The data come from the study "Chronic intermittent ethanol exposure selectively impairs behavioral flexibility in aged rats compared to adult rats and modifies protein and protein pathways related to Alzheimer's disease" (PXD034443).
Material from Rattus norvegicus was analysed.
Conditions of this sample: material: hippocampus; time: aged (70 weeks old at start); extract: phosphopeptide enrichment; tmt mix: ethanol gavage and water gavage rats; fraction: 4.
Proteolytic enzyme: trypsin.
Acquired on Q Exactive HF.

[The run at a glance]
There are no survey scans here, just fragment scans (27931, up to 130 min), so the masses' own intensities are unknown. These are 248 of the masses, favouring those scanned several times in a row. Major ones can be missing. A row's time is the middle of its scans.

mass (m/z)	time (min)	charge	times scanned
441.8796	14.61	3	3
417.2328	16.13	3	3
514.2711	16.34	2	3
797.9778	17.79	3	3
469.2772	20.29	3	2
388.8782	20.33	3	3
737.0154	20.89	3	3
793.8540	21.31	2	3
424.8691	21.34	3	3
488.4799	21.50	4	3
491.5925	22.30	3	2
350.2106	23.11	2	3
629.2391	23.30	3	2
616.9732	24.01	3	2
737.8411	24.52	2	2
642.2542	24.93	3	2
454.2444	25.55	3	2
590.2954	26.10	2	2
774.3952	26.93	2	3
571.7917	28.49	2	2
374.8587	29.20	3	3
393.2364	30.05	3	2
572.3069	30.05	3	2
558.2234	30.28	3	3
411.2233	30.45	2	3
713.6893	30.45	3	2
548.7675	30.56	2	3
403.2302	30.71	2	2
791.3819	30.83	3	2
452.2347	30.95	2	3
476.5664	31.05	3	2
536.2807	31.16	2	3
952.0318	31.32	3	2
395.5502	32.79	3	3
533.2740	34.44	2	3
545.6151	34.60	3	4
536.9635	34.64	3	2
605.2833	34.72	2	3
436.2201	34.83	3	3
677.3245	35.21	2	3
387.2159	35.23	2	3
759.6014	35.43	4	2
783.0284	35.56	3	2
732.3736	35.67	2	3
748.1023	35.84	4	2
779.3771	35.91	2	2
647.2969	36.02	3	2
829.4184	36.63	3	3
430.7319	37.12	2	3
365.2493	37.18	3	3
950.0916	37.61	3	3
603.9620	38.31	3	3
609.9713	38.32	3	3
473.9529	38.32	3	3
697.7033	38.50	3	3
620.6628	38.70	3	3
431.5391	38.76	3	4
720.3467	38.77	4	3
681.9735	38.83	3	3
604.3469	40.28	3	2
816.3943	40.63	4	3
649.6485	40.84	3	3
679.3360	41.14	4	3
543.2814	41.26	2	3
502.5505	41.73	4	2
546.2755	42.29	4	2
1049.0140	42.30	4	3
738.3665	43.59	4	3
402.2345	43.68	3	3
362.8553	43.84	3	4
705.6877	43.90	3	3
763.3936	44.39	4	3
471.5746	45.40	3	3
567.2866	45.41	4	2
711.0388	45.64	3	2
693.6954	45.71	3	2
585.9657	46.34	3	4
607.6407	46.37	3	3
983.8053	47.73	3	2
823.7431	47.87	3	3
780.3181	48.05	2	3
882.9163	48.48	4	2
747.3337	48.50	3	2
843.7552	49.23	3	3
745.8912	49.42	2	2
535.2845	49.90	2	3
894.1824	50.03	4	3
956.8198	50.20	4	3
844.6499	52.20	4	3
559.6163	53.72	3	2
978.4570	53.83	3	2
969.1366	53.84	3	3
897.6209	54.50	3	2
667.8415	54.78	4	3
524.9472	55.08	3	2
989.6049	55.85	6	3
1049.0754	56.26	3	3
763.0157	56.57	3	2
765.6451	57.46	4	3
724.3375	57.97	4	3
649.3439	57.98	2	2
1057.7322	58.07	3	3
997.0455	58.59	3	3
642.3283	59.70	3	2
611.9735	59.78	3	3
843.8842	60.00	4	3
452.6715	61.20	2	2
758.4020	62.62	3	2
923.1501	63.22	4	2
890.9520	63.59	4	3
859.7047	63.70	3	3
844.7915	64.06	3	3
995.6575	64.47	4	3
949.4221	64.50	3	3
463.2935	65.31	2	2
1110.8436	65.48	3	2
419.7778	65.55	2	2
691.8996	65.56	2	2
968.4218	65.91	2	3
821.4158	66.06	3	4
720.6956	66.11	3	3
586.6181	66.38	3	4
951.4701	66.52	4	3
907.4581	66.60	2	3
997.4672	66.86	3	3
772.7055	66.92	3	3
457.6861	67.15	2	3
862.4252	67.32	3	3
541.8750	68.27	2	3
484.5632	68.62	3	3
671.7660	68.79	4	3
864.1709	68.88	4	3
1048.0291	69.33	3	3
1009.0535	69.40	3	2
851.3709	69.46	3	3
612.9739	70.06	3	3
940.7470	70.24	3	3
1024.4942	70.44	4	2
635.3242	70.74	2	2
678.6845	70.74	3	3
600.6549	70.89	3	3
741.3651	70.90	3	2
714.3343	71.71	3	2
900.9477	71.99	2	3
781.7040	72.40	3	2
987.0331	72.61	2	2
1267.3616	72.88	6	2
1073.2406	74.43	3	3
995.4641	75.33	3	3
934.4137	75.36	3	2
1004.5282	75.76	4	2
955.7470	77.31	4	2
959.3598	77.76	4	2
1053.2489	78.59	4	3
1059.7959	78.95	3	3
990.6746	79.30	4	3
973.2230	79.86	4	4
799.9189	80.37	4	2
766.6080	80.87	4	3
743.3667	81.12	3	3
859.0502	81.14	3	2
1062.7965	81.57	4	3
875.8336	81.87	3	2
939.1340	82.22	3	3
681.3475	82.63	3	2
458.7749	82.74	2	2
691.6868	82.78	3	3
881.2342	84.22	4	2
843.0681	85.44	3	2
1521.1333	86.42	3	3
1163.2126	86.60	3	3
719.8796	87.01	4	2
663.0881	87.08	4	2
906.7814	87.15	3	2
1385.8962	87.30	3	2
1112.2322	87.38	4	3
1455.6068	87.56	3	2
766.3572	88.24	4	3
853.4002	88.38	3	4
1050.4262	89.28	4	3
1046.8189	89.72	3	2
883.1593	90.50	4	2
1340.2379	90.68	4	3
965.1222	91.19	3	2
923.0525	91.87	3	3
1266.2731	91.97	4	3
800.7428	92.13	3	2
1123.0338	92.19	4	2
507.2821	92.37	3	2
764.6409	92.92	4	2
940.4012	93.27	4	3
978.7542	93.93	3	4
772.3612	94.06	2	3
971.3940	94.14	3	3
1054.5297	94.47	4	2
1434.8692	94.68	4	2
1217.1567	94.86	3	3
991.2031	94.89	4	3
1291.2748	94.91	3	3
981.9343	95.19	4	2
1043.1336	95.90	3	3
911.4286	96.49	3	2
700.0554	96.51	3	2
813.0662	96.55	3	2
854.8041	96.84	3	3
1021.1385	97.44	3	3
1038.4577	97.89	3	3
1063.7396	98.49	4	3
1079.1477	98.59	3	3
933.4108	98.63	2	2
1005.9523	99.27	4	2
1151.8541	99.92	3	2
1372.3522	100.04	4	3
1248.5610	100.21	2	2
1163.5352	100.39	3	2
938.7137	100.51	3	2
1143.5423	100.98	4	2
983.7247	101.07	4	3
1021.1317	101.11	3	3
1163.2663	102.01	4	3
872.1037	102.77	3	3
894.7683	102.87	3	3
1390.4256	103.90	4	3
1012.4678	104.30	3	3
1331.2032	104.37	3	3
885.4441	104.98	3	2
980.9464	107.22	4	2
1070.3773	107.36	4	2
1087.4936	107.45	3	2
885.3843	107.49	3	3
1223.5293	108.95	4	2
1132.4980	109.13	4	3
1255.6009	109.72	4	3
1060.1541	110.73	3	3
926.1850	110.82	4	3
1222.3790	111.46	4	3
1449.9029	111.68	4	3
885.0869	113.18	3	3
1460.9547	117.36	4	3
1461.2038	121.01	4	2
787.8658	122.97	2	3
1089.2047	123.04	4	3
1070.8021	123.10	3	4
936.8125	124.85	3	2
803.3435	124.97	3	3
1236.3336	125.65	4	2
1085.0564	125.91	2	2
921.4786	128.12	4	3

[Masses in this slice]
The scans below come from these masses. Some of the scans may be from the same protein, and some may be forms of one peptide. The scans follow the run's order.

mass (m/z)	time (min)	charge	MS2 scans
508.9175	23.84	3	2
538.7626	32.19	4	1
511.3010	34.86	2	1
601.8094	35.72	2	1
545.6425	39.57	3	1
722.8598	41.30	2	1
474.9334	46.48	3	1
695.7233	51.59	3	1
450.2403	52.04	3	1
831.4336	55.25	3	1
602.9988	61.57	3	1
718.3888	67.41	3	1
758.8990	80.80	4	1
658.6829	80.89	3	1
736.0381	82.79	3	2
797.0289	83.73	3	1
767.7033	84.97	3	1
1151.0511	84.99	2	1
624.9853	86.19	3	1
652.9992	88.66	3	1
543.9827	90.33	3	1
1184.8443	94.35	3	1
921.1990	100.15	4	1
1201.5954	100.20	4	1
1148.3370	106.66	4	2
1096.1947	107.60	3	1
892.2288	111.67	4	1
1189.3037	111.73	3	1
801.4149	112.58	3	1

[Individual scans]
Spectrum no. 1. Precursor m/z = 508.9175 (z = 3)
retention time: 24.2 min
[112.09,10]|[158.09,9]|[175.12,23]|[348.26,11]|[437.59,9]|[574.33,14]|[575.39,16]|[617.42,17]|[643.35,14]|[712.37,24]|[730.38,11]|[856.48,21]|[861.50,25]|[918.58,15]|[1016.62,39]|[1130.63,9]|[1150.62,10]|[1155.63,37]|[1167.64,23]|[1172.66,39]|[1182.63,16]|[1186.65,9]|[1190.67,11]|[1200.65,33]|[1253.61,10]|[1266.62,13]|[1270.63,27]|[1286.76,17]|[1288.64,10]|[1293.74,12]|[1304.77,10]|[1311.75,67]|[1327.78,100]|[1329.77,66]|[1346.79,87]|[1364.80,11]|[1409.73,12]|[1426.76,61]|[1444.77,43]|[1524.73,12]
Suggested sequence: [TMTpro]-RRS[Phospho]S[Phospho]AASLGR
Estimated confidence: very likely, 85%
Source protein: Arf-GAP with GTPase, ANK repeat and PH domain-containing protein 2 (Agap2, Q8CGU4)
Interpreted peaks: 175.12: y1 | 574.33: y6 | 617.42: b2 | 158.09: y1-NH3 | 643.35: y7-H3PO4 | 1524.73: precursor | 112.09: imm. R-NH3

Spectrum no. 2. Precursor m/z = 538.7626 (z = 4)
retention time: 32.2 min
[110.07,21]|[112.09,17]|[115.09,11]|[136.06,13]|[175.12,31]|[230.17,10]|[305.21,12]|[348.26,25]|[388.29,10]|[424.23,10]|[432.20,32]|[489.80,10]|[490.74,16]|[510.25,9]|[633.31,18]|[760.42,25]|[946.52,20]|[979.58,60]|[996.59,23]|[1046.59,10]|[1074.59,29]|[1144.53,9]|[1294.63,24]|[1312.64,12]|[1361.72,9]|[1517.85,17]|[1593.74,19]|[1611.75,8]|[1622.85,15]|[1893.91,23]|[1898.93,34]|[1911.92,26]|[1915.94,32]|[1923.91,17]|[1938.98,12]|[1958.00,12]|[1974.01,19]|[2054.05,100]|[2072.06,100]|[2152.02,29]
Suggested sequence: [TMTpro]-RPSDSVQPPERS[Phospho]PC[Carbamidomethyl]R
Estimated confidence: near certain, 99%
Source protein: Rhotekin (Rtkn, A0A8I6AIK7)
Interpreted peaks: 175.12: y1 | 432.20: y3 | 760.42: b4 | 424.23: b5++ | 946.52: b6 | 1074.59: b7 | 490.74: y8-H3PO4++ | 1294.63: y11-H3PO4 | 1593.74: y14-H3PO4 | 1622.85: b12-H3PO4 | 1046.59: a7 | 2152.02: precursor | 112.09: imm. R-NH3 | 305.21: cleaved tag

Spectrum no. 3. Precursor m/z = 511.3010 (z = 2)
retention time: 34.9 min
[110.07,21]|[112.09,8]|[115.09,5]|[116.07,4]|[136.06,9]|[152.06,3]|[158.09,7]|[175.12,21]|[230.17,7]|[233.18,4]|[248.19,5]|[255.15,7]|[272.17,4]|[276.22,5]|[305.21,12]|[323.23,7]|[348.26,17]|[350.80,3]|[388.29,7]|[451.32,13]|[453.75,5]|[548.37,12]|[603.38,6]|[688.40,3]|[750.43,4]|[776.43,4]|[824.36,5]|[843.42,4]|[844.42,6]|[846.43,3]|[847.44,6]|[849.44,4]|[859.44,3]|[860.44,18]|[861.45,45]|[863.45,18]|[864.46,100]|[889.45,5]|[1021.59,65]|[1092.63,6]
Suggested sequence: [TMTpro]-ISASSPR
Estimated confidence: toss-up, 45%
Alternative assignments: [TMTpro]-TLSGSPR - long shot, 30%; [TMTpro]-SLSGTPR - long shot, 10%
More than one peptide fits the precursor and some of the fragments.
Source protein: Arf-GAP with GTPase, ANK repeat and PH domain-containing protein 2 (Agap2, Q8CGU4), if the peptide is right
Interpreted peaks (best match): 175.12: y1 | 272.17: y2 | 750.43: b5 | 158.09: y1-NH3 | 255.15: y2-NH3 | 548.37: a3 | 112.09: imm. R-NH3 | 305.21: cleaved tag

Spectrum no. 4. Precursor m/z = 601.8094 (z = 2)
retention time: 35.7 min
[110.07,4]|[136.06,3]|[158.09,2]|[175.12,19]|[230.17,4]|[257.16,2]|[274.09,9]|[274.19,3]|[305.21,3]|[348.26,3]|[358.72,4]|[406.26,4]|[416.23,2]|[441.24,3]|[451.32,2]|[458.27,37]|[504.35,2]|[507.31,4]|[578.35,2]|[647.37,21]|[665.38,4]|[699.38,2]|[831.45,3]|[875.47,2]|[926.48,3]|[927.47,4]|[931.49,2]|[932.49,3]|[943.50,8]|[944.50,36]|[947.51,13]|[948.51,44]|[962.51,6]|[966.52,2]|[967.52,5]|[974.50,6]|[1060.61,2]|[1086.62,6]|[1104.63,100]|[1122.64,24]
Suggested sequence: [TMTpro]-TTAS[Phospho]PSVR
Estimated confidence: near certain, 99%
Source protein: RAB GTPase activating protein 1 (Rabgap1, D3ZX42)
Interpreted peaks: 175.12: y1 | 274.19: y2 | 458.27: y4 | 406.26: b1 | 507.31: b2 | 578.35: b3 | 158.09: y1-NH3 | 257.16: y2-NH3 | 441.24: y4-NH3 | 699.38: y7-H3PO4 | 647.37: b4-H3PO4 | 831.45: b6-H3PO4 | 305.21: cleaved tag

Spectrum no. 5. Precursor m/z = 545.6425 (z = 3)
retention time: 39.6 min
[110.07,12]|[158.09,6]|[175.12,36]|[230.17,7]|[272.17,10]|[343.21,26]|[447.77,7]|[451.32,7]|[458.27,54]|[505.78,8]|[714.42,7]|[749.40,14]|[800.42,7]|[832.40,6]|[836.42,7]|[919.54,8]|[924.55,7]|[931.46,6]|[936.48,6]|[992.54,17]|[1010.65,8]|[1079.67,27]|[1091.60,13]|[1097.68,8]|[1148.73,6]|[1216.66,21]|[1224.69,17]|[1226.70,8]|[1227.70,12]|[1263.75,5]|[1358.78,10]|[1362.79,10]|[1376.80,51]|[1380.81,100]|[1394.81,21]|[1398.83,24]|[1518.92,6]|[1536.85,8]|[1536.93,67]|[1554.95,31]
Compared with scan 4, this peptide measures about 432.30 Da heavier. Recurring here: scan 4's y1 and y4. Moved by the same mass: scan 4's b3 to 1010.65 (b4 here).
Suggested sequence: [TMTpro]-K[TMTpro]TTAS[Phospho]PSVR
Estimated confidence: very likely, 95%
Source protein: RAB GTPase activating protein 1 (Rabgap1, D3ZX42)
Interpreted peaks: 175.12: y1 | 458.27: y4 | 1010.65: b4 | 158.09: y1-NH3 | 343.21: y3-H2O | 800.42: y8-H3PO4 | 1079.67: b5-H3PO4 | 1263.75: b7-H3PO4

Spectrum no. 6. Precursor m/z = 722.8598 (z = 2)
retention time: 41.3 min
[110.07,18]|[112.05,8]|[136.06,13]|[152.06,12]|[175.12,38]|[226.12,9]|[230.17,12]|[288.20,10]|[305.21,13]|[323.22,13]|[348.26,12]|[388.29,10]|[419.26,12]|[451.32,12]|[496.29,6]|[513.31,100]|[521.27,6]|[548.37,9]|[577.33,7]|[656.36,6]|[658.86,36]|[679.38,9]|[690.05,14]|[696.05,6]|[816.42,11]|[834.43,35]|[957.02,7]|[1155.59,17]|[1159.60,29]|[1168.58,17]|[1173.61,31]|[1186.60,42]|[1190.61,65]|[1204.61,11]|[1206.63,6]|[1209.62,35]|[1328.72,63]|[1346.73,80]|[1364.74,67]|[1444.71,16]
Suggested sequence: [TMTpro]-NASSST[Phospho]PQLR
Estimated confidence: long shot, 35%
Alternative assignments: [TMTpro]-NASS[Phospho]STPQLR - long shot, 25%; [TMTpro]-NASSS[Phospho]TPQLR - long shot, 20%
The fragments leave the site open.
Source protein: Transient receptor potential cation channel subfamily M member 7 (Trpm7, Q925B3), if the peptide is right
Interpreted peaks (best match): 175.12: y1 | 288.20: y2 | 513.31: y4 | 419.26: b1 | 577.33: b3 | 496.29: y4-NH3 | 834.43: b6-H3PO4 | 1444.71: precursor | 305.21: cleaved tag

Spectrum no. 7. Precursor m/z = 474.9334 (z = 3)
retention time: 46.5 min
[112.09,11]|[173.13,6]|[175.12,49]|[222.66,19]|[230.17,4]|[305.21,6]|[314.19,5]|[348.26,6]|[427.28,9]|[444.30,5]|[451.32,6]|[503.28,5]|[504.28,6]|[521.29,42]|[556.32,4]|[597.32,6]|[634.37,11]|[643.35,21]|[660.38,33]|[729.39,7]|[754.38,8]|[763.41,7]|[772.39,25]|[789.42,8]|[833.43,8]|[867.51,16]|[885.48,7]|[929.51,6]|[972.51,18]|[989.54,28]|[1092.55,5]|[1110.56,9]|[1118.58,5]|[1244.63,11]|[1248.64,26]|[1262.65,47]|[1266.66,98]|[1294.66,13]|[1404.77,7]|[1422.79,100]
Suggested sequence: [TMTpro]-ESIESEIRR
Estimated confidence: near certain, 99%
Source protein: Transitional endoplasmic reticulum ATPase (Vcp, P46462)
Interpreted peaks: 175.12: y1 | 444.30: y3 | 222.66: y3++ | 660.38: y5 | 789.42: y6 | 989.54: y8 | 521.29: b2 | 634.37: b3 | 763.41: b4 | 314.19: y2-NH3 | 427.28: y3-NH3 | 556.32: y4-NH3 | 643.35: y5-NH3 | 772.39: y6-NH3 | 885.48: y7-NH3 | 972.51: y8-NH3 | 503.28: b2-H2O | 1422.79: precursor | 112.09: imm. R-NH3 | 305.21: cleaved tag

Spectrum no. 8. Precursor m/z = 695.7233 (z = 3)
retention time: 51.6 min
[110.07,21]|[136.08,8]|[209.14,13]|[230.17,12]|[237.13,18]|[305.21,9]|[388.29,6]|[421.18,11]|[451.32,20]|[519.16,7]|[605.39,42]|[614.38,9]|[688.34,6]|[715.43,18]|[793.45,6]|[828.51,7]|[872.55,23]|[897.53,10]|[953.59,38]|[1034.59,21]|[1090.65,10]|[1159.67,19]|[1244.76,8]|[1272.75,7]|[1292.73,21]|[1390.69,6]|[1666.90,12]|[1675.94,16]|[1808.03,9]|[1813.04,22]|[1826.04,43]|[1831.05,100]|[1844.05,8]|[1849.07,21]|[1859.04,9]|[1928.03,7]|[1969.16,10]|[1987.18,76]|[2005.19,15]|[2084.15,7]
Suggested sequence: [TMTpro]-K[TMTpro]TDHS[Phospho]ITYK[TMTpro]
Estimated confidence: near certain, 99%
Source protein: Neuropilin (Nrp2, A0A8I6AH16)
Interpreted peaks: 451.32: y1 | 614.38: y2 | 715.43: y3 | 828.51: y4 | 953.59: b3 | 1090.65: b4 | 897.53: y5-H3PO4 | 1034.59: y6-H3PO4 | 1159.67: b5-H3PO4 | 1272.75: b6-H3PO4 | 110.07: imm. H | 136.08: imm. Y | 305.21: cleaved tag

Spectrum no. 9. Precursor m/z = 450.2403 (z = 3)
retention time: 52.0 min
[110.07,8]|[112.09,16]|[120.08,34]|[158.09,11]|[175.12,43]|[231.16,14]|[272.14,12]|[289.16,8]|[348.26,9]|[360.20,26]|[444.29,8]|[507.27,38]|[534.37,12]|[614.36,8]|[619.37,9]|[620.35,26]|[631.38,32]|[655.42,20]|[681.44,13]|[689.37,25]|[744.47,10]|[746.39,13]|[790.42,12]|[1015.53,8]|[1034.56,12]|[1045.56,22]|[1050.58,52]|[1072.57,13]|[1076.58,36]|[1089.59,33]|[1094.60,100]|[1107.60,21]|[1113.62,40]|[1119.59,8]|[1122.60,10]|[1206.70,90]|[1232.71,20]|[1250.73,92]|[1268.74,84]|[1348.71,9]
Suggested sequence: [TMTpro]-RTS[Phospho]LFANR
Estimated confidence: very likely, 85%
Alternative assignments: [TMTpro]-RT[Phospho]SLFANR - long shot, 10%
The fragments leave the site open.
Source protein: Arf-GAP with GTPase, ANK repeat and PH domain-containing protein 2 (Agap2, Q8CGU4)
Interpreted peaks (best match): 175.12: y1 | 289.16: y2 | 360.20: y3 | 507.27: y4 | 620.35: y5 | 231.16: b1++ | 158.09: y1-NH3 | 272.14: y2-NH3 | 689.37: y6-H3PO4 | 790.42: y7-H3PO4 | 631.38: b3-H3PO4 | 744.47: b4-H3PO4 | 534.37: a2 | 1348.71: precursor | 112.09: imm. R-NH3 | 120.08: imm. F

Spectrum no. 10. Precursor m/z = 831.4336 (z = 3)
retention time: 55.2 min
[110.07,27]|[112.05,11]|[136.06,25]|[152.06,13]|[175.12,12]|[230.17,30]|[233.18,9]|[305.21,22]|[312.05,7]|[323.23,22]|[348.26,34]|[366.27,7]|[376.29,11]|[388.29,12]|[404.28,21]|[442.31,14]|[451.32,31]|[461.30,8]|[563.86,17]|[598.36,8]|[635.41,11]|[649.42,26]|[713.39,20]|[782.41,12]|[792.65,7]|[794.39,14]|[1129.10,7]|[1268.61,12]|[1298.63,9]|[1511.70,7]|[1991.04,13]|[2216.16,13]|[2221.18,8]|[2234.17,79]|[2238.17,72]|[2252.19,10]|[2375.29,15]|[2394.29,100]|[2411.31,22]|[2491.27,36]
Suggested sequence: [TMTpro]-VGHDS[Phospho]ELEN[Deamidated]QDK[TMTpro]K[TMTpro]
Estimated confidence: very likely, 90%
Source protein: Cytoplasmic dynein 1 intermediate chain 1 (Dync1i1, Q63100)
Interpreted peaks: 451.32: y1 | 442.31: y2++ | 563.86: y4++ | 404.28: b1 | 461.30: b2 | 598.36: b3 | 713.39: b4 | 1991.04: y12-H3PO4 | 782.41: b5-H3PO4 | 1268.61: b9-H3PO4 | 1511.70: b11-H3PO4 | 376.29: a1 | 110.07: imm. H | 305.21: cleaved tag

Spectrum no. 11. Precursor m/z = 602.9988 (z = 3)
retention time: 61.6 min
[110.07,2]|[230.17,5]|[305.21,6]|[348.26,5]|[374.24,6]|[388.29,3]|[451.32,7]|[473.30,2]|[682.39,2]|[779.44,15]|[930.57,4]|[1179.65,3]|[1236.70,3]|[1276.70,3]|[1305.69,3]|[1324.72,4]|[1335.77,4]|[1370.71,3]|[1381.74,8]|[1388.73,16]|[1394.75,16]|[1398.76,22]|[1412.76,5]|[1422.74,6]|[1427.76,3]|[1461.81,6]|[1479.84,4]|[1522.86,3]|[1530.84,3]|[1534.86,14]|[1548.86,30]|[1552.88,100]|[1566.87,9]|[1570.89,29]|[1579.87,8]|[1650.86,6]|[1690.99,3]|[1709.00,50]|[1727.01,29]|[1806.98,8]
Suggested sequence: [TMTpro]-S[Phospho]VSTLRPC[Carbamidomethyl]AK[TMTpro]
Estimated confidence: very likely, 90%
Source protein: Protein MON2 homolog (Mon2, D3ZCG3)
Interpreted peaks: 451.32: y1 | 682.39: y3 | 779.44: y4 | 1236.70: y8 | 1335.77: y9 | 473.30: b2-H3PO4 | 930.57: b6-H3PO4 | 1806.98: precursor | 305.21: cleaved tag

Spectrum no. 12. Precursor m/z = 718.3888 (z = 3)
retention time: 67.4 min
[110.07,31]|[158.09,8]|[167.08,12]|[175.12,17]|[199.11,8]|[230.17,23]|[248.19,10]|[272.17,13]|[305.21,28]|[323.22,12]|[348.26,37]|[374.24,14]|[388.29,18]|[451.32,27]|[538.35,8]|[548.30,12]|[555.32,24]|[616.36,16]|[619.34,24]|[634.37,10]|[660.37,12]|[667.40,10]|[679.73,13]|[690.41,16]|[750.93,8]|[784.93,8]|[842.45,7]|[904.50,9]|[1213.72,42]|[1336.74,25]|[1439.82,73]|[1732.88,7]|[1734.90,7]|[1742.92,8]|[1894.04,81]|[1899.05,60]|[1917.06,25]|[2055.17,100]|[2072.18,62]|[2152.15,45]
Suggested sequence: [TMTpro]-S[Phospho]LEPEPK[TMTpro]EPVSPR
Estimated confidence: near certain, 98%
Source protein: Formin homology 2 domain containing 1 (Fhod1, A0A0G2JZ38)
Interpreted peaks: 175.12: y1 | 272.17: y2 | 555.32: y5 | 1213.72: y8 | 1439.82: y10 | 784.93: y11++ | 158.09: y1-NH3 | 616.36: b3-H3PO4 | 842.45: b5-H3PO4 | 750.93: b8-H3PO4++ | 305.21: cleaved tag

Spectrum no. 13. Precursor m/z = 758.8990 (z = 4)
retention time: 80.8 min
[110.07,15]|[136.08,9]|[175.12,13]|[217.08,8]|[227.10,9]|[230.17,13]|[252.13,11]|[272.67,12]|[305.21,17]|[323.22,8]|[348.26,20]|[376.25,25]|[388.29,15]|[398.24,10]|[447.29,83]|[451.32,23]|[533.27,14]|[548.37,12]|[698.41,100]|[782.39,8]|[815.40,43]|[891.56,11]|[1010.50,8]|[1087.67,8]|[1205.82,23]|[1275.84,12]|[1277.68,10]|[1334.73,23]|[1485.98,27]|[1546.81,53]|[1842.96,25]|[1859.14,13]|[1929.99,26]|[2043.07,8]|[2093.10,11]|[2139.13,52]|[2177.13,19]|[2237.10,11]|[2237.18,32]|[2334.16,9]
Suggested sequence: [TMTpro]-AAPPGPPLSGGLS[Phospho]PDSK[TMTpro]PGGAPSSSR
Estimated confidence: likely, 80%
Alternative assignments: [TMTpro]-AAPPGPPLS[Phospho]GGLSPDSK[TMTpro]PGGAPSSSR - long shot, 10%
The fragments leave the site open.
Source protein: Arf-GAP with GTPase, ANK repeat and PH domain-containing protein 2 (Agap2, Q8CGU4)
Interpreted peaks (best match): 175.12: y1 | 533.27: y5 | 815.40: y9 | 1334.73: y11 | 1546.81: y13 | 376.25: b1 | 447.29: b2 | 698.41: b5 | 1842.96: y17-H3PO4 | 1929.99: y18-H3PO4 | 2043.07: y19-H3PO4 | 2237.18: y21-H3PO4 | 348.26: a1 | 252.13: int(PPG) | 305.21: cleaved tag

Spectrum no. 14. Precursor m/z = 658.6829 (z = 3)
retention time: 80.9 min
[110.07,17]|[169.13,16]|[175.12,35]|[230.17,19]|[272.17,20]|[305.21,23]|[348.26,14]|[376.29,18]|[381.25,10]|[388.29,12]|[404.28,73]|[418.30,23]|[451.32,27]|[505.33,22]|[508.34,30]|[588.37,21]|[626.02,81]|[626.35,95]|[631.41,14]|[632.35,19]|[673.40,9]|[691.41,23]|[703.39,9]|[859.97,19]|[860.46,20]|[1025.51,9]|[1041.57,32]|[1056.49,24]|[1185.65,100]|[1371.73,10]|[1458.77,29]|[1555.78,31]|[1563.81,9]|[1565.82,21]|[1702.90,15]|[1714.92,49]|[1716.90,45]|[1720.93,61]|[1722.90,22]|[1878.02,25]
Suggested sequence: [TMTpro]-LSWPES[Phospho]EGK[TMTpro]PR
Estimated confidence: near certain, 99%
Source protein: Arf-GAP with GTPase, ANK repeat and PH domain-containing protein 2 (Agap2, Q8CGU4)
Interpreted peaks: 175.12: y1 | 272.17: y2 | 381.25: y4++ | 418.30: b1 | 505.33: b2 | 691.41: b3 | 1185.65: y8-H3PO4 | 1371.73: y9-H3PO4 | 1458.77: y10-H3PO4 | 673.40: b3-H2O | 626.02: precursor-H3PO4+++ | 305.21: cleaved tag

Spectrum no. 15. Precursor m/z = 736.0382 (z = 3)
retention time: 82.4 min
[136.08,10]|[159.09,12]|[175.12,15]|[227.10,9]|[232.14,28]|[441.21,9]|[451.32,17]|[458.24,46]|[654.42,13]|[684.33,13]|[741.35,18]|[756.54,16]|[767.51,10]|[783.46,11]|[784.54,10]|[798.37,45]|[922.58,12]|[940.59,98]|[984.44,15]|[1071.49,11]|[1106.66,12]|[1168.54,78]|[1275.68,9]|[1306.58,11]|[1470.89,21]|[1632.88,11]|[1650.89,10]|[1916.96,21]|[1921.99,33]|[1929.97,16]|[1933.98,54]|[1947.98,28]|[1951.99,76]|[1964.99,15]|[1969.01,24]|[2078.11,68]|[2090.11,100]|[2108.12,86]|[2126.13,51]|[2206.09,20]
Suggested sequence: [TMTpro]-RPLLSS[Phospho]PSWGGPEPEGR
Estimated confidence: likely, 80%
Alternative assignments: [TMTpro]-RPLLS[Phospho]SPSWGGPEPEGR - long shot, 20%
The fragments leave the site open.
Source protein: Arf-GAP with GTPase, ANK repeat and PH domain-containing protein 2 (Agap2, Q8CGU4)
Interpreted peaks (best match): 175.12: y1 | 232.14: y2 | 458.24: y4 | 684.33: y6 | 741.35: y7 | 798.37: y8 | 984.44: y9 | 1071.49: y10 | 1168.54: y11 | 784.54: b4 | 441.21: y4-NH3 | 654.42: b3-NH3 | 767.51: b4-NH3 | 940.59: b6-H3PO4 | 1650.89: b13-H3PO4 | 756.54: a4 | 2206.09: precursor | 227.10: int(PE) | 159.09: imm. W

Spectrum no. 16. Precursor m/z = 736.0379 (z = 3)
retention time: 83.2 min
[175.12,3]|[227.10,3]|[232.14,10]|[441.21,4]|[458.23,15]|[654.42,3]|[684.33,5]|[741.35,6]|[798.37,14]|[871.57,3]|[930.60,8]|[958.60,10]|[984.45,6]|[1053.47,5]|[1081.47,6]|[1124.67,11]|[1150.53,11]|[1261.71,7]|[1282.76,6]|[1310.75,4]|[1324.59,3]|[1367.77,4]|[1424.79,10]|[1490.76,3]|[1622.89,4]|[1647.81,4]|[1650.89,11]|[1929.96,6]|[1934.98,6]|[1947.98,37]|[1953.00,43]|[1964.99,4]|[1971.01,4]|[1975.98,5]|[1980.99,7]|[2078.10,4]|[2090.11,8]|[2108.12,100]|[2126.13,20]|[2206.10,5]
Suggested sequence: [TMTpro]-RPLLSSPS[Phospho]WGGPEPEGR
Estimated confidence: near certain, 98%
Source protein: Arf-GAP with GTPase, ANK repeat and PH domain-containing protein 2 (Agap2, Q8CGU4)
Interpreted peaks: 175.12: y1 | 232.14: y2 | 458.23: y4 | 684.33: y6 | 741.35: y7 | 798.37: y8 | 984.45: y9 | 871.57: b5 | 958.60: b6 | 441.21: y4-NH3 | 1053.47: y10-H3PO4 | 1150.53: y11-H3PO4 | 1324.59: y13-H3PO4 | 1647.81: y16-H3PO4 | 654.42: b3-NH3 | 1124.67: b8-H3PO4 | 1310.75: b9-H3PO4 | 1367.77: b10-H3PO4 | 1424.79: b11-H3PO4 | 1650.89: b13-H3PO4 | 930.60: a6 | 2206.10: precursor

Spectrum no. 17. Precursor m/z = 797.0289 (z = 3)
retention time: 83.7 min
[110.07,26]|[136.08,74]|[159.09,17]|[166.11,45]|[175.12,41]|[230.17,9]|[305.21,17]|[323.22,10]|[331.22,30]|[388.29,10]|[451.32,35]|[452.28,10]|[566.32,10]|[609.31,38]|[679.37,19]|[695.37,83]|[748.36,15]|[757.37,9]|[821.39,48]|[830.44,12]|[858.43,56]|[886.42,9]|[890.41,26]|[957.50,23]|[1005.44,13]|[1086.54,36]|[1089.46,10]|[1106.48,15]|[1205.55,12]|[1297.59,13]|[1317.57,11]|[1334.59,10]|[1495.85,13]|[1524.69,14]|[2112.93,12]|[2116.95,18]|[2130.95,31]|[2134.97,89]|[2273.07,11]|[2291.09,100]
Suggested sequence: [TMTpro]-FNEYVEVTDS[Phospho]PDYDRR
Estimated confidence: near certain, 99%
Source protein: Phosphatase and actin regulator 2 (Phactr2, P62025)
Interpreted peaks: 175.12: y1 | 331.22: y2 | 166.11: y2++ | 609.31: y4 | 821.39: y6 | 452.28: b1 | 566.32: b2 | 695.37: b3 | 858.43: b4 | 957.50: b5 | 1086.54: b6 | 890.41: y7-H3PO4 | 1005.44: y8-H3PO4 | 1106.48: y9-H3PO4 | 1205.55: y10-H3PO4 | 1334.59: y11-H3PO4 | 830.44: a4 | 136.08: imm. Y | 305.21: cleaved tag

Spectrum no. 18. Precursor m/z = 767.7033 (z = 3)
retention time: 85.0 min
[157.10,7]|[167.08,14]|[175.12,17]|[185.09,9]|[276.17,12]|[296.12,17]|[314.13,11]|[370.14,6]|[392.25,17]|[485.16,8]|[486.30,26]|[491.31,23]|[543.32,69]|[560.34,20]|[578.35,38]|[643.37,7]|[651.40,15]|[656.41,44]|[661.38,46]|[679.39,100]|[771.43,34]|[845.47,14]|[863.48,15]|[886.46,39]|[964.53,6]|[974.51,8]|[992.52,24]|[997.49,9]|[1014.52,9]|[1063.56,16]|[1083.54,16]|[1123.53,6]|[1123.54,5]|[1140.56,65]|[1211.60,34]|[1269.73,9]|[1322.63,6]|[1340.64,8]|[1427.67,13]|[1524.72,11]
Suggested sequence: [TMTpro]-SVSTPSEAGS[Phospho]QDDLGPLTR
Estimated confidence: near certain, 99%
Source protein: Cytoplasmic dynein 1 intermediate chain 1 (Dync1i1, Q63100)
Interpreted peaks: 175.12: y1 | 276.17: y2 | 486.30: y4 | 543.32: y5 | 656.41: y6 | 771.43: y7 | 886.46: y8 | 1014.52: y9 | 392.25: b1 | 491.31: b2 | 578.35: b3 | 679.39: b4 | 863.48: b6 | 992.52: b7 | 1063.56: b8 | 997.49: y9-NH3 | 1083.54: y10-H3PO4 | 1140.56: y11-H3PO4 | 1211.60: y12-H3PO4 | 1340.64: y13-H3PO4 | 1427.67: y14-H3PO4 | 1524.72: y15-H3PO4 | 560.34: b3-H2O | 661.38: b4-H2O | 845.47: b6-H2O | 974.51: b7-H2O | 651.40: a4 | 964.53: a7 | 157.10: int(PS-CO) | 167.08: int(PS-H2O) | 185.09: int(PS) | 296.12: int(PSE-H2O) | 314.13: int(PSE)

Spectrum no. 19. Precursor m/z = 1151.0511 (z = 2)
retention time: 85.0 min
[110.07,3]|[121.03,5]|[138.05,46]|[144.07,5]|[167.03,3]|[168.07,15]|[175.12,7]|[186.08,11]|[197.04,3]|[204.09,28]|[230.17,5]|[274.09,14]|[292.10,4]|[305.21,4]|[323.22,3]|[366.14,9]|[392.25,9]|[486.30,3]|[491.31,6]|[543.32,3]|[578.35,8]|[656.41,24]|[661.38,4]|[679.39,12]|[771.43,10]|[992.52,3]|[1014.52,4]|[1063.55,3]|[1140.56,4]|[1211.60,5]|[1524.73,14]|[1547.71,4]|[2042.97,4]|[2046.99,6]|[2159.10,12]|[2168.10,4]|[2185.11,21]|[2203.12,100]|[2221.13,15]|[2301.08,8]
The same neutral mass as scan 18, in a different charge state and at about the same time. Recurring here: scan 18's b7, b8, y1, y4, y5, y6, y7 and y9.
Suggested sequence: [TMTpro]-SVSTPSEAGS[Phospho]QDDLGPLTR
Estimated confidence: near certain, 99%
Source protein: Cytoplasmic dynein 1 intermediate chain 1 (Dync1i1, Q63100)
Interpreted peaks: 175.12: y1 | 486.30: y4 | 543.32: y5 | 656.41: y6 | 771.43: y7 | 1014.52: y9 | 392.25: b1 | 491.31: b2 | 578.35: b3 | 679.39: b4 | 992.52: b7 | 1063.55: b8 | 1140.56: y11-H3PO4 | 1211.60: y12-H3PO4 | 1524.73: y15-H3PO4 | 661.38: b4-H2O | 1547.71: b13-H3PO4 | 2301.08: precursor | 305.21: cleaved tag

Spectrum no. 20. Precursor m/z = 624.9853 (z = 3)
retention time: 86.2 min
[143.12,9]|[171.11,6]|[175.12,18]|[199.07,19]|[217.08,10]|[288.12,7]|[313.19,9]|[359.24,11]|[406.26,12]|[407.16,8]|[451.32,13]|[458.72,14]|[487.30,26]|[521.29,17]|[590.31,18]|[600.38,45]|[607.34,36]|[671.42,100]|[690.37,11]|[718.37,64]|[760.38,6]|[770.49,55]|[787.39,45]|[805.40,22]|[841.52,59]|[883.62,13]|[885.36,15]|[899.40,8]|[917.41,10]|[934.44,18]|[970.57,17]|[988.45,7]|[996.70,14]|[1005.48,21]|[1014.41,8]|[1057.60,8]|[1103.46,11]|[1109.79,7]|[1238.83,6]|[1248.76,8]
Suggested sequence: [TMTpro]-TDS[Phospho]QSEAVAIQAIR
Estimated confidence: near certain, 99%
Source protein: Arf-GAP with GTPase, ANK repeat and PH domain-containing protein 2 (Agap2, Q8CGU4)
Interpreted peaks: 175.12: y1 | 359.24: y3 | 487.30: y4 | 600.38: y5 | 671.42: y6 | 770.49: y7 | 841.52: y8 | 970.57: y9 | 1057.60: y10 | 406.26: b1 | 521.29: b2 | 1103.46: b7 | 590.31: b3-H3PO4 | 718.37: b4-H3PO4 | 805.40: b5-H3PO4 | 885.36: b5-H2O | 934.44: b6-H3PO4 | 1014.41: b6-H2O | 1005.48: b7-H3PO4 | 143.12: int(AV-CO) | 171.11: int(AV) | 199.07: int(SE-H2O) | 217.08: int(SE) | 288.12: int(SEA) | 313.19: int(AIQ)

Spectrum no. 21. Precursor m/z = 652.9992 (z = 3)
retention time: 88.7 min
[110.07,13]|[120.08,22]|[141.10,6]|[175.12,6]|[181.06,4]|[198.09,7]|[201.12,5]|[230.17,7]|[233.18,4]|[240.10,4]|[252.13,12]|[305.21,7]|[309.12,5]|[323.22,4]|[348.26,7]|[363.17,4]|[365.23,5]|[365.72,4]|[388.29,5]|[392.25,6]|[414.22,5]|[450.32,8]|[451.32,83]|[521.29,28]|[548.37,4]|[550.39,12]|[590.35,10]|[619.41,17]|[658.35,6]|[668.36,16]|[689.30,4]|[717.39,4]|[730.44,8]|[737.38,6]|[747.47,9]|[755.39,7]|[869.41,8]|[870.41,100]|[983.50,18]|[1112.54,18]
Suggested sequence: [TMTpro]-SEFSDLEQS[Phospho]VK[TMTpro]
Estimated confidence: near certain, 99%
Source protein: Semaphorin-4D (Sema4d, A0A8I6G5Q1)
Interpreted peaks: 451.32: y1 | 550.39: y2 | 717.39: y3 | 392.25: b1 | 521.29: b2 | 668.36: b3 | 755.39: b4 | 870.41: b5 | 983.50: b6 | 1112.54: b7 | 619.41: y3-H3PO4 | 747.47: y4-H3PO4 | 414.22: y4-H2O++ | 737.38: b4-H2O | 120.08: imm. F | 305.21: cleaved tag

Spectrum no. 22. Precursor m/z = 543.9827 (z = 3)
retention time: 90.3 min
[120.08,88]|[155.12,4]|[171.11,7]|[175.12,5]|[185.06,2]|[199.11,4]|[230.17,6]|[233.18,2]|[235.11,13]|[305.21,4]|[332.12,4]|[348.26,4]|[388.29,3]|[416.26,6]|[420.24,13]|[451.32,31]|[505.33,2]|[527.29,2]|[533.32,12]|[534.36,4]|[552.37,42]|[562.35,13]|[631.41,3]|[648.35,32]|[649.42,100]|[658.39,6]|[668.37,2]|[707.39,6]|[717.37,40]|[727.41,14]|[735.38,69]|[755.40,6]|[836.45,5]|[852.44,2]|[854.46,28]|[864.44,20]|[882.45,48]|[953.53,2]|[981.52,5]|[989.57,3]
Suggested sequence: [TMTpro]-DIDSFVPTK[TMTpro]
Estimated confidence: near certain, 99%
Source protein: Dihydrolipoyllysine-residue acetyltransferase component of pyruvate dehydrogenase complex, mitochondrial (Dlat, P08461)
Interpreted peaks: 451.32: y1 | 552.37: y2 | 649.42: y3 | 420.24: b1 | 533.32: b2 | 648.35: b3 | 735.38: b4 | 882.45: b5 | 981.52: b6 | 534.36: y2-H2O | 631.41: y3-H2O | 717.37: b4-H2O | 864.44: b5-H2O | 505.33: a2 | 707.39: a4 | 854.46: a5 | 953.53: a6 | 171.11: int(PT-CO) | 199.11: int(PT) | 235.11: int(SF) | 120.08: imm. F | 305.21: cleaved tag

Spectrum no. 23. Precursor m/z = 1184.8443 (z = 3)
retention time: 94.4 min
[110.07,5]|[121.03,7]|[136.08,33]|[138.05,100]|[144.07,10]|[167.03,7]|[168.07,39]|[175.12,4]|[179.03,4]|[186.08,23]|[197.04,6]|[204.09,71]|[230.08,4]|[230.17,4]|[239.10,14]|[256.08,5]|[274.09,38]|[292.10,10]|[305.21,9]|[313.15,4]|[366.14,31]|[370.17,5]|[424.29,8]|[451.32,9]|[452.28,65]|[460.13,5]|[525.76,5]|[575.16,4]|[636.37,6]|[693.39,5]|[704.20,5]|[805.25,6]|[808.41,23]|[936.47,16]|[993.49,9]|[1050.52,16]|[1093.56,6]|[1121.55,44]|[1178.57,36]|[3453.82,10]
Suggested sequence: [TMTpro]-FPSGN[Deamidated]QGGAGPSQGSGGGTGGNVYTEDNDDDLYG
Estimated confidence: very likely, 90%
Source protein: Transitional endoplasmic reticulum ATPase (Vcp, P46462)
Interpreted peaks: 239.10: y2 | 452.28: b1 | 636.37: b3 | 693.39: b4 | 808.41: b5 | 936.47: b6 | 993.49: b7 | 1050.52: b8 | 1121.55: b9 | 1178.57: b10 | 424.29: a1 | 1093.56: a9 | 313.15: int(PSQ) | 370.17: int(GPSQ) | 460.13: int(DNDD) | 136.08: imm. Y | 305.21: cleaved tag

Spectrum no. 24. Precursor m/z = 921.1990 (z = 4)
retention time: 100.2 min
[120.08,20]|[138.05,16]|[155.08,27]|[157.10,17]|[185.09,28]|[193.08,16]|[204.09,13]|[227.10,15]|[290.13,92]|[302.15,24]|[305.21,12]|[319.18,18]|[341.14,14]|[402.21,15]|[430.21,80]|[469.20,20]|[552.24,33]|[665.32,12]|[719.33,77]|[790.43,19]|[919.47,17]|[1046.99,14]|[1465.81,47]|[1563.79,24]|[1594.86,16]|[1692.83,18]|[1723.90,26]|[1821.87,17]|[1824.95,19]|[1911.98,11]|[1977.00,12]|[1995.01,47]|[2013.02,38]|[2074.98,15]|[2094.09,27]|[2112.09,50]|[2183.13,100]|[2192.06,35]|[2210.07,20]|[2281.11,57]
Suggested sequence: [TMTpro]-SLS[Phospho]SEENK[TMTpro]EETSTVAPENQTIPGFQPSS
Estimated confidence: long shot, 35%
Alternative assignments: [TMTpro]-SLSS[Phospho]EENK[TMTpro]EETSTVAPENQTIPGFQPSS - long shot, 30%; [TMTpro]-S[Phospho]LSSEENK[TMTpro]EETSTVAPENQTIPGFQPSS - long shot, 20%
The fragments leave the site open.
Source protein: Steroid receptor RNA activator 1 (Sra1, G3V8C6)
Interpreted peaks (best match): 193.08: y2 | 290.13: y3 | 719.33: y7 | 1563.79: b8 | 1692.83: b9 | 1821.87: b10 | 2210.07: b14 | 2281.11: b15 | 790.43: b5-H3PO4 | 919.47: b6-H3PO4 | 1465.81: b8-H3PO4 | 1594.86: b9-H3PO4 | 1723.90: b10-H3PO4 | 1824.95: b11-H3PO4 | 1911.98: b12-H3PO4 | 2013.02: b13-H3PO4 | 1046.99: b13-H2O++ | 2112.09: b14-H3PO4 | 2192.06: b14-H2O | 2183.13: b15-H3PO4 | 155.08: int(PG) | 157.10: int(PS-CO) | 185.09: int(PS) | 227.10: int(PE) | 302.15: int(PGF) | 341.14: int(PEN) | 430.21: int(PGFQ) | 469.20: int(PENQ) | 120.08: imm. F | 305.21: cleaved tag

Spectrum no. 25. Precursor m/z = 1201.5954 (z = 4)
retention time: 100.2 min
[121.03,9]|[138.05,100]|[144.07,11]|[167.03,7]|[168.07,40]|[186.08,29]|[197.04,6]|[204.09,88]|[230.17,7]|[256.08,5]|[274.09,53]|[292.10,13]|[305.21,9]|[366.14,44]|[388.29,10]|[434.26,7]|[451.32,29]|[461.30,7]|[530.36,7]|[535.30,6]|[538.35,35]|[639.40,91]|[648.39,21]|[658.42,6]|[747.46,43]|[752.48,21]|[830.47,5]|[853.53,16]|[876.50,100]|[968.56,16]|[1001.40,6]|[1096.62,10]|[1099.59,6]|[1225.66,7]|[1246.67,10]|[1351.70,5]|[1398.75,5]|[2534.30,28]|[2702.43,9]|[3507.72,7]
Suggested sequence: [TMTpro]-ETLVEPGS[Phospho]FSQQNGDQPK[TMTpro]PALDTGYETEQDTITSK[TMTpro]
Estimated confidence: long shot, 25%
Alternative assignments: [TMTpro]-ETLVEPGSFSQQNGDQPK[TMTpro]PALDT[Phospho]GYETEQDTITSK[TMTpro] - long shot, 20%; [TMTpro]-ETLVEPGSFSQQNGDQPK[TMTpro]PALDTGY[Phospho]ETEQDTITSK[TMTpro] - long shot, 20%; [TMTpro]-ETLVEPGSFSQQNGDQPK[TMTpro]PALDTGYET[Phospho]EQDTITSK[TMTpro] - long shot, 15%
The fragments leave the site open.
Source protein: Semaphorin-4D (Sema4d, A0A8I6G5Q1), if the peptide is right
Interpreted peaks (best match): 451.32: y1 | 538.35: y2 | 639.40: y3 | 752.48: y4 | 853.53: y5 | 968.56: y6 | 1096.62: y7 | 1225.66: y8 | 2702.43: y19 | 434.26: b1 | 535.30: b2 | 648.39: b3 | 747.46: b4 | 876.50: b5 | 1099.59: b8-H3PO4 | 1246.67: b9-H3PO4 | 530.36: int(PK[TMTpro]) | 658.42: int(QPK[TMTpro]) | 305.21: cleaved tag

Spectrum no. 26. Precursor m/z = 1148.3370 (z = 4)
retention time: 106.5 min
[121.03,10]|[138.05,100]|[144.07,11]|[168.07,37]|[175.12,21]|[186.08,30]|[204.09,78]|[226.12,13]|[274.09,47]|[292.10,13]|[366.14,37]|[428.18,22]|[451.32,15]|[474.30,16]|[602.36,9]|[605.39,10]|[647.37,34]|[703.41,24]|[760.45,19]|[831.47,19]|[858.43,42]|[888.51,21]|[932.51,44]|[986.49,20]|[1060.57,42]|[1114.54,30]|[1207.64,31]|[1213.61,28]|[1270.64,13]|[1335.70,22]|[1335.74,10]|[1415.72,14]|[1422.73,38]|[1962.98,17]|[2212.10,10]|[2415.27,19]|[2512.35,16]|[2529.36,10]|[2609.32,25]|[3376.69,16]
Suggested sequence: [TMTpro]-SSS[Phospho]VIQQVGPPLAQGTHSAPTSLPQSDLSQFQTQTQSLVR
Estimated confidence: toss-up, 45%
Alternative assignments: [TMTpro]-SS[Phospho]SVIQQVGPPLAQGTHSAPTSLPQSDLSQFQTQTQSLVR - long shot, 25%; [TMTpro]-S[Phospho]SSVIQQVGPPLAQGTHSAPTSLPQSDLSQFQTQTQSLVR - long shot, 15%
The fragments leave the site open.
Source protein: TSC22 domain family, member 2 (Tsc22d2, D3ZDW3)
Interpreted peaks (best match): 175.12: y1 | 474.30: y4 | 602.36: y5 | 703.41: y6 | 831.47: y7 | 932.51: y8 | 1060.57: y9 | 1207.64: y10 | 1335.70: y11 | 1422.73: y12 | 1962.98: y17 | 858.43: b5 | 986.49: b6 | 1114.54: b7 | 1213.61: b8 | 1270.64: b9 | 647.37: b4-H3PO4 | 760.45: b5-H3PO4 | 888.51: b6-H3PO4 | 2212.10: b19-H2O | 226.12: int(PQ) | 428.18: int(PQSD)

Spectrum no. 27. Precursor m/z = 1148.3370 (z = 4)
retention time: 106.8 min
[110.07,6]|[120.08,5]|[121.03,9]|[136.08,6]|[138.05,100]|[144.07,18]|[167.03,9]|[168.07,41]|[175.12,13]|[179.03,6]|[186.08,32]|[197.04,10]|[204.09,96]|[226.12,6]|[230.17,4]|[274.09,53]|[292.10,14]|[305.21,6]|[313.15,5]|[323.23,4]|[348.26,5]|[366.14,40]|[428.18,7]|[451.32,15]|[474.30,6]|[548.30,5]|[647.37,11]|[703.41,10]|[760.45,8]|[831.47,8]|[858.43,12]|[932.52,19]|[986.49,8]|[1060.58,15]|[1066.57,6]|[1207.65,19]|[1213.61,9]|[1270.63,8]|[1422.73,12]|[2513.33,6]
Suggested sequence: [TMTpro]-SSS[Phospho]VIQQVGPPLAQGTHSAPTSLPQSDLSQFQTQTQSLVR
Estimated confidence: toss-up, 40%
Alternative assignments: [TMTpro]-SS[Phospho]SVIQQVGPPLAQGTHSAPTSLPQSDLSQFQTQTQSLVR - long shot, 30%; [TMTpro]-S[Phospho]SSVIQQVGPPLAQGTHSAPTSLPQSDLSQFQTQTQSLVR - long shot, 20%
The fragments leave the site open.
Source protein: TSC22 domain family, member 2 (Tsc22d2, D3ZDW3)
Interpreted peaks (best match): 175.12: y1 | 474.30: y4 | 703.41: y6 | 831.47: y7 | 932.52: y8 | 1060.58: y9 | 1207.65: y10 | 1422.73: y12 | 858.43: b5 | 986.49: b6 | 1213.61: b8 | 1270.63: b9 | 548.30: b3-H3PO4 | 647.37: b4-H3PO4 | 760.45: b5-H3PO4 | 1066.57: b19-H3PO4++ | 313.15: int(PQS) | 428.18: int(PQSD) | 110.07: imm. H | 120.08: imm. F | 305.21: cleaved tag

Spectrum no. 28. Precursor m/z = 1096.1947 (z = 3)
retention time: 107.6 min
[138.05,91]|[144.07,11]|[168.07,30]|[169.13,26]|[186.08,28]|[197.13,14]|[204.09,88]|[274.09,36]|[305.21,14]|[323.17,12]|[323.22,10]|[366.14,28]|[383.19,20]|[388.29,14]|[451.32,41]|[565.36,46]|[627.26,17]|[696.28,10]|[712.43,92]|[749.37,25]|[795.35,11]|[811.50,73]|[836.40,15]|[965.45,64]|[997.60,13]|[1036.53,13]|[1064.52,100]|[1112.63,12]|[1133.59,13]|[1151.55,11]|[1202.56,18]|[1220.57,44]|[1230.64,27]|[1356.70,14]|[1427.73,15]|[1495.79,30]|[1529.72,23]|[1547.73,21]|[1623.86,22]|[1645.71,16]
Suggested sequence: [TMTpro]-SGQGDSEVSS[Phospho]PFTPVADEDSVVFNK[TMTpro]
Estimated confidence: very likely, 95%
Alternative assignments: [TMTpro]-SGQGDSEVSSPFT[Phospho]PVADEDSVVFNK[TMTpro] - long shot, 5%
The fragments leave the site open.
Source protein: RAB GTPase activating protein 1 (Rabgap1, D3ZX42)
Interpreted peaks (best match): 451.32: y1 | 565.36: y2 | 712.43: y3 | 811.50: y4 | 997.60: y6 | 1112.63: y7 | 1356.70: y9 | 1427.73: y10 | 1623.86: y12 | 749.37: b5 | 836.40: b6 | 965.45: b7 | 1064.52: b8 | 1151.55: b9 | 1220.57: b10-H3PO4 | 1645.71: b13-H2O | 1036.53: a8 | 169.13: int(PV-CO) | 197.13: int(PV) | 383.19: int(PVAD) | 627.26: int(PVADED) | 305.21: cleaved tag

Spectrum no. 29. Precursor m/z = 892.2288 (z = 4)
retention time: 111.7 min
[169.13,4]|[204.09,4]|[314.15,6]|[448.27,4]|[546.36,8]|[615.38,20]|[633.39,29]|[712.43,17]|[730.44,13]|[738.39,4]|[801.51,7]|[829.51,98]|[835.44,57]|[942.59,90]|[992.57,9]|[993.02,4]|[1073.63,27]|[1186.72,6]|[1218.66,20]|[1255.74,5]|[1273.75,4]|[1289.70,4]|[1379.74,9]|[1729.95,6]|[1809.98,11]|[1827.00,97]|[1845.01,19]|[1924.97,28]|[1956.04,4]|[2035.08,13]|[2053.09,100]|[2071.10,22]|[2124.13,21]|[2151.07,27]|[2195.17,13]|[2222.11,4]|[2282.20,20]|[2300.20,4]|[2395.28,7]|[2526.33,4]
Suggested sequence: [TMTpro]-GALSPVLMLSAAPEPPPRPPPALS[Phospho]PPGPGSAPR
Estimated confidence: near certain, 99%
Source protein: Tetratricopeptide repeat domain 9B (Ttc9b, D3ZTK0)
Interpreted peaks: 738.39: y8 | 835.44: y9 | 1924.97: y19 | 2151.07: y21 | 2222.11: y22 | 546.36: b3 | 633.39: b4 | 730.44: b5 | 829.51: b6 | 942.59: b7 | 1073.63: b8 | 1186.72: b9 | 1273.75: b10 | 1379.74: y15-H3PO4 | 1729.95: y18-H3PO4 | 1827.00: y19-H3PO4 | 1956.04: y20-H3PO4 | 2053.09: y21-H3PO4 | 2124.13: y22-H3PO4 | 2195.17: y23-H3PO4 | 2282.20: y24-H3PO4 | 2395.28: y25-H3PO4 | 2526.33: y26-H3PO4 | 615.38: b4-H2O | 712.43: b5-H2O | 1255.74: b10-H2O | 801.51: a6 | 448.27: int(PPPR)

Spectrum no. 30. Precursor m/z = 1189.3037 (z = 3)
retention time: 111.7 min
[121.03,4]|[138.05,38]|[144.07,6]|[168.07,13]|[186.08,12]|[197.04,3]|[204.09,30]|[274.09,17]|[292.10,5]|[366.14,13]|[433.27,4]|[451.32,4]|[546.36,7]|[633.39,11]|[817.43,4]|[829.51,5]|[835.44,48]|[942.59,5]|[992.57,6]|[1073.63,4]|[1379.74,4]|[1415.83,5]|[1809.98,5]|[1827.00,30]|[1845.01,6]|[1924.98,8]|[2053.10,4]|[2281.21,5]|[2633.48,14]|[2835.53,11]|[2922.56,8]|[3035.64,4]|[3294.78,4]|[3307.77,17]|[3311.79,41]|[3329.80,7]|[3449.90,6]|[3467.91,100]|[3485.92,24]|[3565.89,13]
Same neutral mass as scan 29, in a different charge state and at about the same time. Shared peaks include that scan's b3, b4, b6, b7, b8, y9 and y19.
Suggested sequence: [TMTpro]-GALSPVLMLSAAPEPPPRPPPALS[Phospho]PPGPGSAPR
Estimated confidence: very likely, 90%
Source protein: Tetratricopeptide repeat domain 9B (Ttc9b, D3ZTK0)
Interpreted peaks: 835.44: y9 | 1924.98: y19 | 433.27: b2 | 546.36: b3 | 633.39: b4 | 829.51: b6 | 942.59: b7 | 1073.63: b8 | 1415.83: b12 | 1379.74: y15-H3PO4 | 1827.00: y19-H3PO4 | 2053.10: y21-H3PO4 | 2835.53: y29-H3PO4 | 2922.56: y30-H3PO4 | 3035.64: y31-H3PO4 | 2633.48: b24-H3PO4 | 3565.89: precursor

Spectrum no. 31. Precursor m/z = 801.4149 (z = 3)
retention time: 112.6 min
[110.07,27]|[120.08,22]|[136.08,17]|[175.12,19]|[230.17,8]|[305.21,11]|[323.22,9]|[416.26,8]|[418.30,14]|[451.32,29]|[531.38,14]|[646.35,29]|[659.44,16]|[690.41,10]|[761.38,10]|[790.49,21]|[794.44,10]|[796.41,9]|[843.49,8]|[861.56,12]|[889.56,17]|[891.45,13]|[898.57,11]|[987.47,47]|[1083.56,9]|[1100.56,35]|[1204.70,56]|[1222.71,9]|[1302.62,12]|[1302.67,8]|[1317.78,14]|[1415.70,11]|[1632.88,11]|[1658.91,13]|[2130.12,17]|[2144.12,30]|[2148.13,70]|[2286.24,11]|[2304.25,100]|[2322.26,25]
Suggested sequence: [TMTpro]-FRLS[Phospho]VLSDLPEDTELQR
Estimated confidence: near certain, 99%
Source protein: Rhotekin (Rtkn, A0A8I6AIK7)
Interpreted peaks: 175.12: y1 | 416.26: y3 | 646.35: y5 | 761.38: y6 | 987.47: y8 | 1100.56: y9 | 1302.62: y11 | 1415.70: y12 | 1302.67: b8 | 790.49: b4-H3PO4 | 889.56: b5-H3PO4 | 1204.70: b8-H3PO4 | 1317.78: b9-H3PO4 | 1658.91: b12-H3PO4 | 120.08: imm. F | 305.21: cleaved tag

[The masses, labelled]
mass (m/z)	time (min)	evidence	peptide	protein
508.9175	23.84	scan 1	[TMTpro]-RRS[Phospho]S[Phospho]AASLGR	Agap2
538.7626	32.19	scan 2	[TMTpro]-RPSDSVQPPERS[Phospho]PC[Carbamidomethyl]R	Rtkn
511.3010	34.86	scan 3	[TMTpro]-ISASSPR (only a guess)	Agap2, if the peptide is right
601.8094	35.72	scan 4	[TMTpro]-TTAS[Phospho]PSVR	Rabgap1
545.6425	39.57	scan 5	[TMTpro]-K[TMTpro]TTAS[Phospho]PSVR	Rabgap1
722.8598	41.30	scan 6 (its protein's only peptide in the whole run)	[TMTpro]-NASSST[Phospho]PQLR (only a guess)	Trpm7, if the peptide is right (rests on one peptide)
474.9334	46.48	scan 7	[TMTpro]-ESIESEIRR	Vcp
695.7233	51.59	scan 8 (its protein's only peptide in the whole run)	[TMTpro]-K[TMTpro]TDHS[Phospho]ITYK[TMTpro]	Nrp2 (rests on one peptide)
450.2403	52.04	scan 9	[TMTpro]-RTS[Phospho]LFANR (site uncertain)	Agap2
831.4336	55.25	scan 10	[TMTpro]-VGHDS[Phospho]ELEN[Deamidated]QDK[TMTpro]K[TMTpro]	Dync1i1
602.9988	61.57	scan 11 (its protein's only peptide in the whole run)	[TMTpro]-S[Phospho]VSTLRPC[Carbamidomethyl]AK[TMTpro]	Mon2 (rests on one peptide)
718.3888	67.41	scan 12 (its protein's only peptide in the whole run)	[TMTpro]-S[Phospho]LEPEPK[TMTpro]EPVSPR	Fhod1 (rests on one peptide)
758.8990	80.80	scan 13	[TMTpro]-AAPPGPPLSGGLS[Phospho]PDSK[TMTpro]PGGAPSSSR (site uncertain)	Agap2
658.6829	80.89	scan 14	[TMTpro]-LSWPES[Phospho]EGK[TMTpro]PR	Agap2
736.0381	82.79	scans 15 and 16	[TMTpro]-RPLLSSPS[Phospho]WGGPEPEGR	Agap2
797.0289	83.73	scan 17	[TMTpro]-FNEYVEVTDS[Phospho]PDYDRR	Phactr2
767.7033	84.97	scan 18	[TMTpro]-SVSTPSEAGS[Phospho]QDDLGPLTR	Dync1i1
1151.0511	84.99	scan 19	[TMTpro]-SVSTPSEAGS[Phospho]QDDLGPLTR	Dync1i1
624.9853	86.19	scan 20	[TMTpro]-TDS[Phospho]QSEAVAIQAIR	Agap2
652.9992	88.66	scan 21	[TMTpro]-SEFSDLEQS[Phospho]VK[TMTpro]	Sema4d
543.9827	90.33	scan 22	[TMTpro]-DIDSFVPTK[TMTpro]	Dlat
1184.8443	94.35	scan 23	[TMTpro]-FPSGN[Deamidated]QGGAGPSQGSGGGTGGNVYTEDNDDDLYG	Vcp
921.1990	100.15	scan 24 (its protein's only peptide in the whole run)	[TMTpro]-SLS[Phospho]SEENK[TMTpro]EETSTVAPENQTIPGFQPSS (site uncertain)	Sra1 (rests on one peptide)
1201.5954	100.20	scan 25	[TMTpro]-ETLVEPGS[Phospho]FSQQNGDQPK[TMTpro]PALDTGYETEQDTITSK[TMTpro] (only a guess)	Sema4d, if the peptide is right
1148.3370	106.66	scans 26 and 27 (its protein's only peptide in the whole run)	[TMTpro]-SSS[Phospho]VIQQVGPPLAQGTHSAPTSLPQSDLSQFQTQTQSLVR (site uncertain)	Tsc22d2 (rests on one peptide)
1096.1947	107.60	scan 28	[TMTpro]-SGQGDSEVSS[Phospho]PFTPVADEDSVVFNK[TMTpro] (site uncertain)	Rabgap1
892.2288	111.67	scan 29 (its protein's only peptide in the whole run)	[TMTpro]-GALSPVLMLSAAPEPPPRPPPALS[Phospho]PPGPGSAPR	Ttc9b (rests on one peptide)
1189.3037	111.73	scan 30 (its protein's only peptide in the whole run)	[TMTpro]-GALSPVLMLSAAPEPPPRPPPALS[Phospho]PPGPGSAPR	Ttc9b (rests on one peptide)
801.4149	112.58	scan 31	[TMTpro]-FRLS[Phospho]VLSDLPEDTELQR	Rtkn

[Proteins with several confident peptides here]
- Scans 1, 9, 13, 14, 15, 16 and 20: 6 peptides of Arf-GAP with GTPase, ANK repeat and PH domain-containing protein 2 (Agap2, Q8CGU4). These scans cover residues 116-158, 210-220, 640-647, 919-932 and 1169-1178 of its 1186 residues. Scan 3 may belong here too.
- Scans 2 and 31: 2 peptides of Rhotekin (Rtkn, A0A8I6AIK7). These scans cover residues 27-43 and 104-118 of its 561 residues.
- Scans 4, 5 and 28: 3 peptides of RAB GTPase activating protein 1 (Rabgap1, D3ZX42). These scans cover residues 121-145 and 483-491 of its 1065 residues.
- Scans 7 and 23: 2 peptides of Transitional endoplasmic reticulum ATPase (Vcp, P46462). These scans cover residues 701-709 and 773-806 of its 806 residues.
- Scans 10, 18 and 19: 2 peptides of Cytoplasmic dynein 1 intermediate chain 1 (Dync1i1, Q63100). These scans cover residues 102-120 and 191-203 of its 643 residues.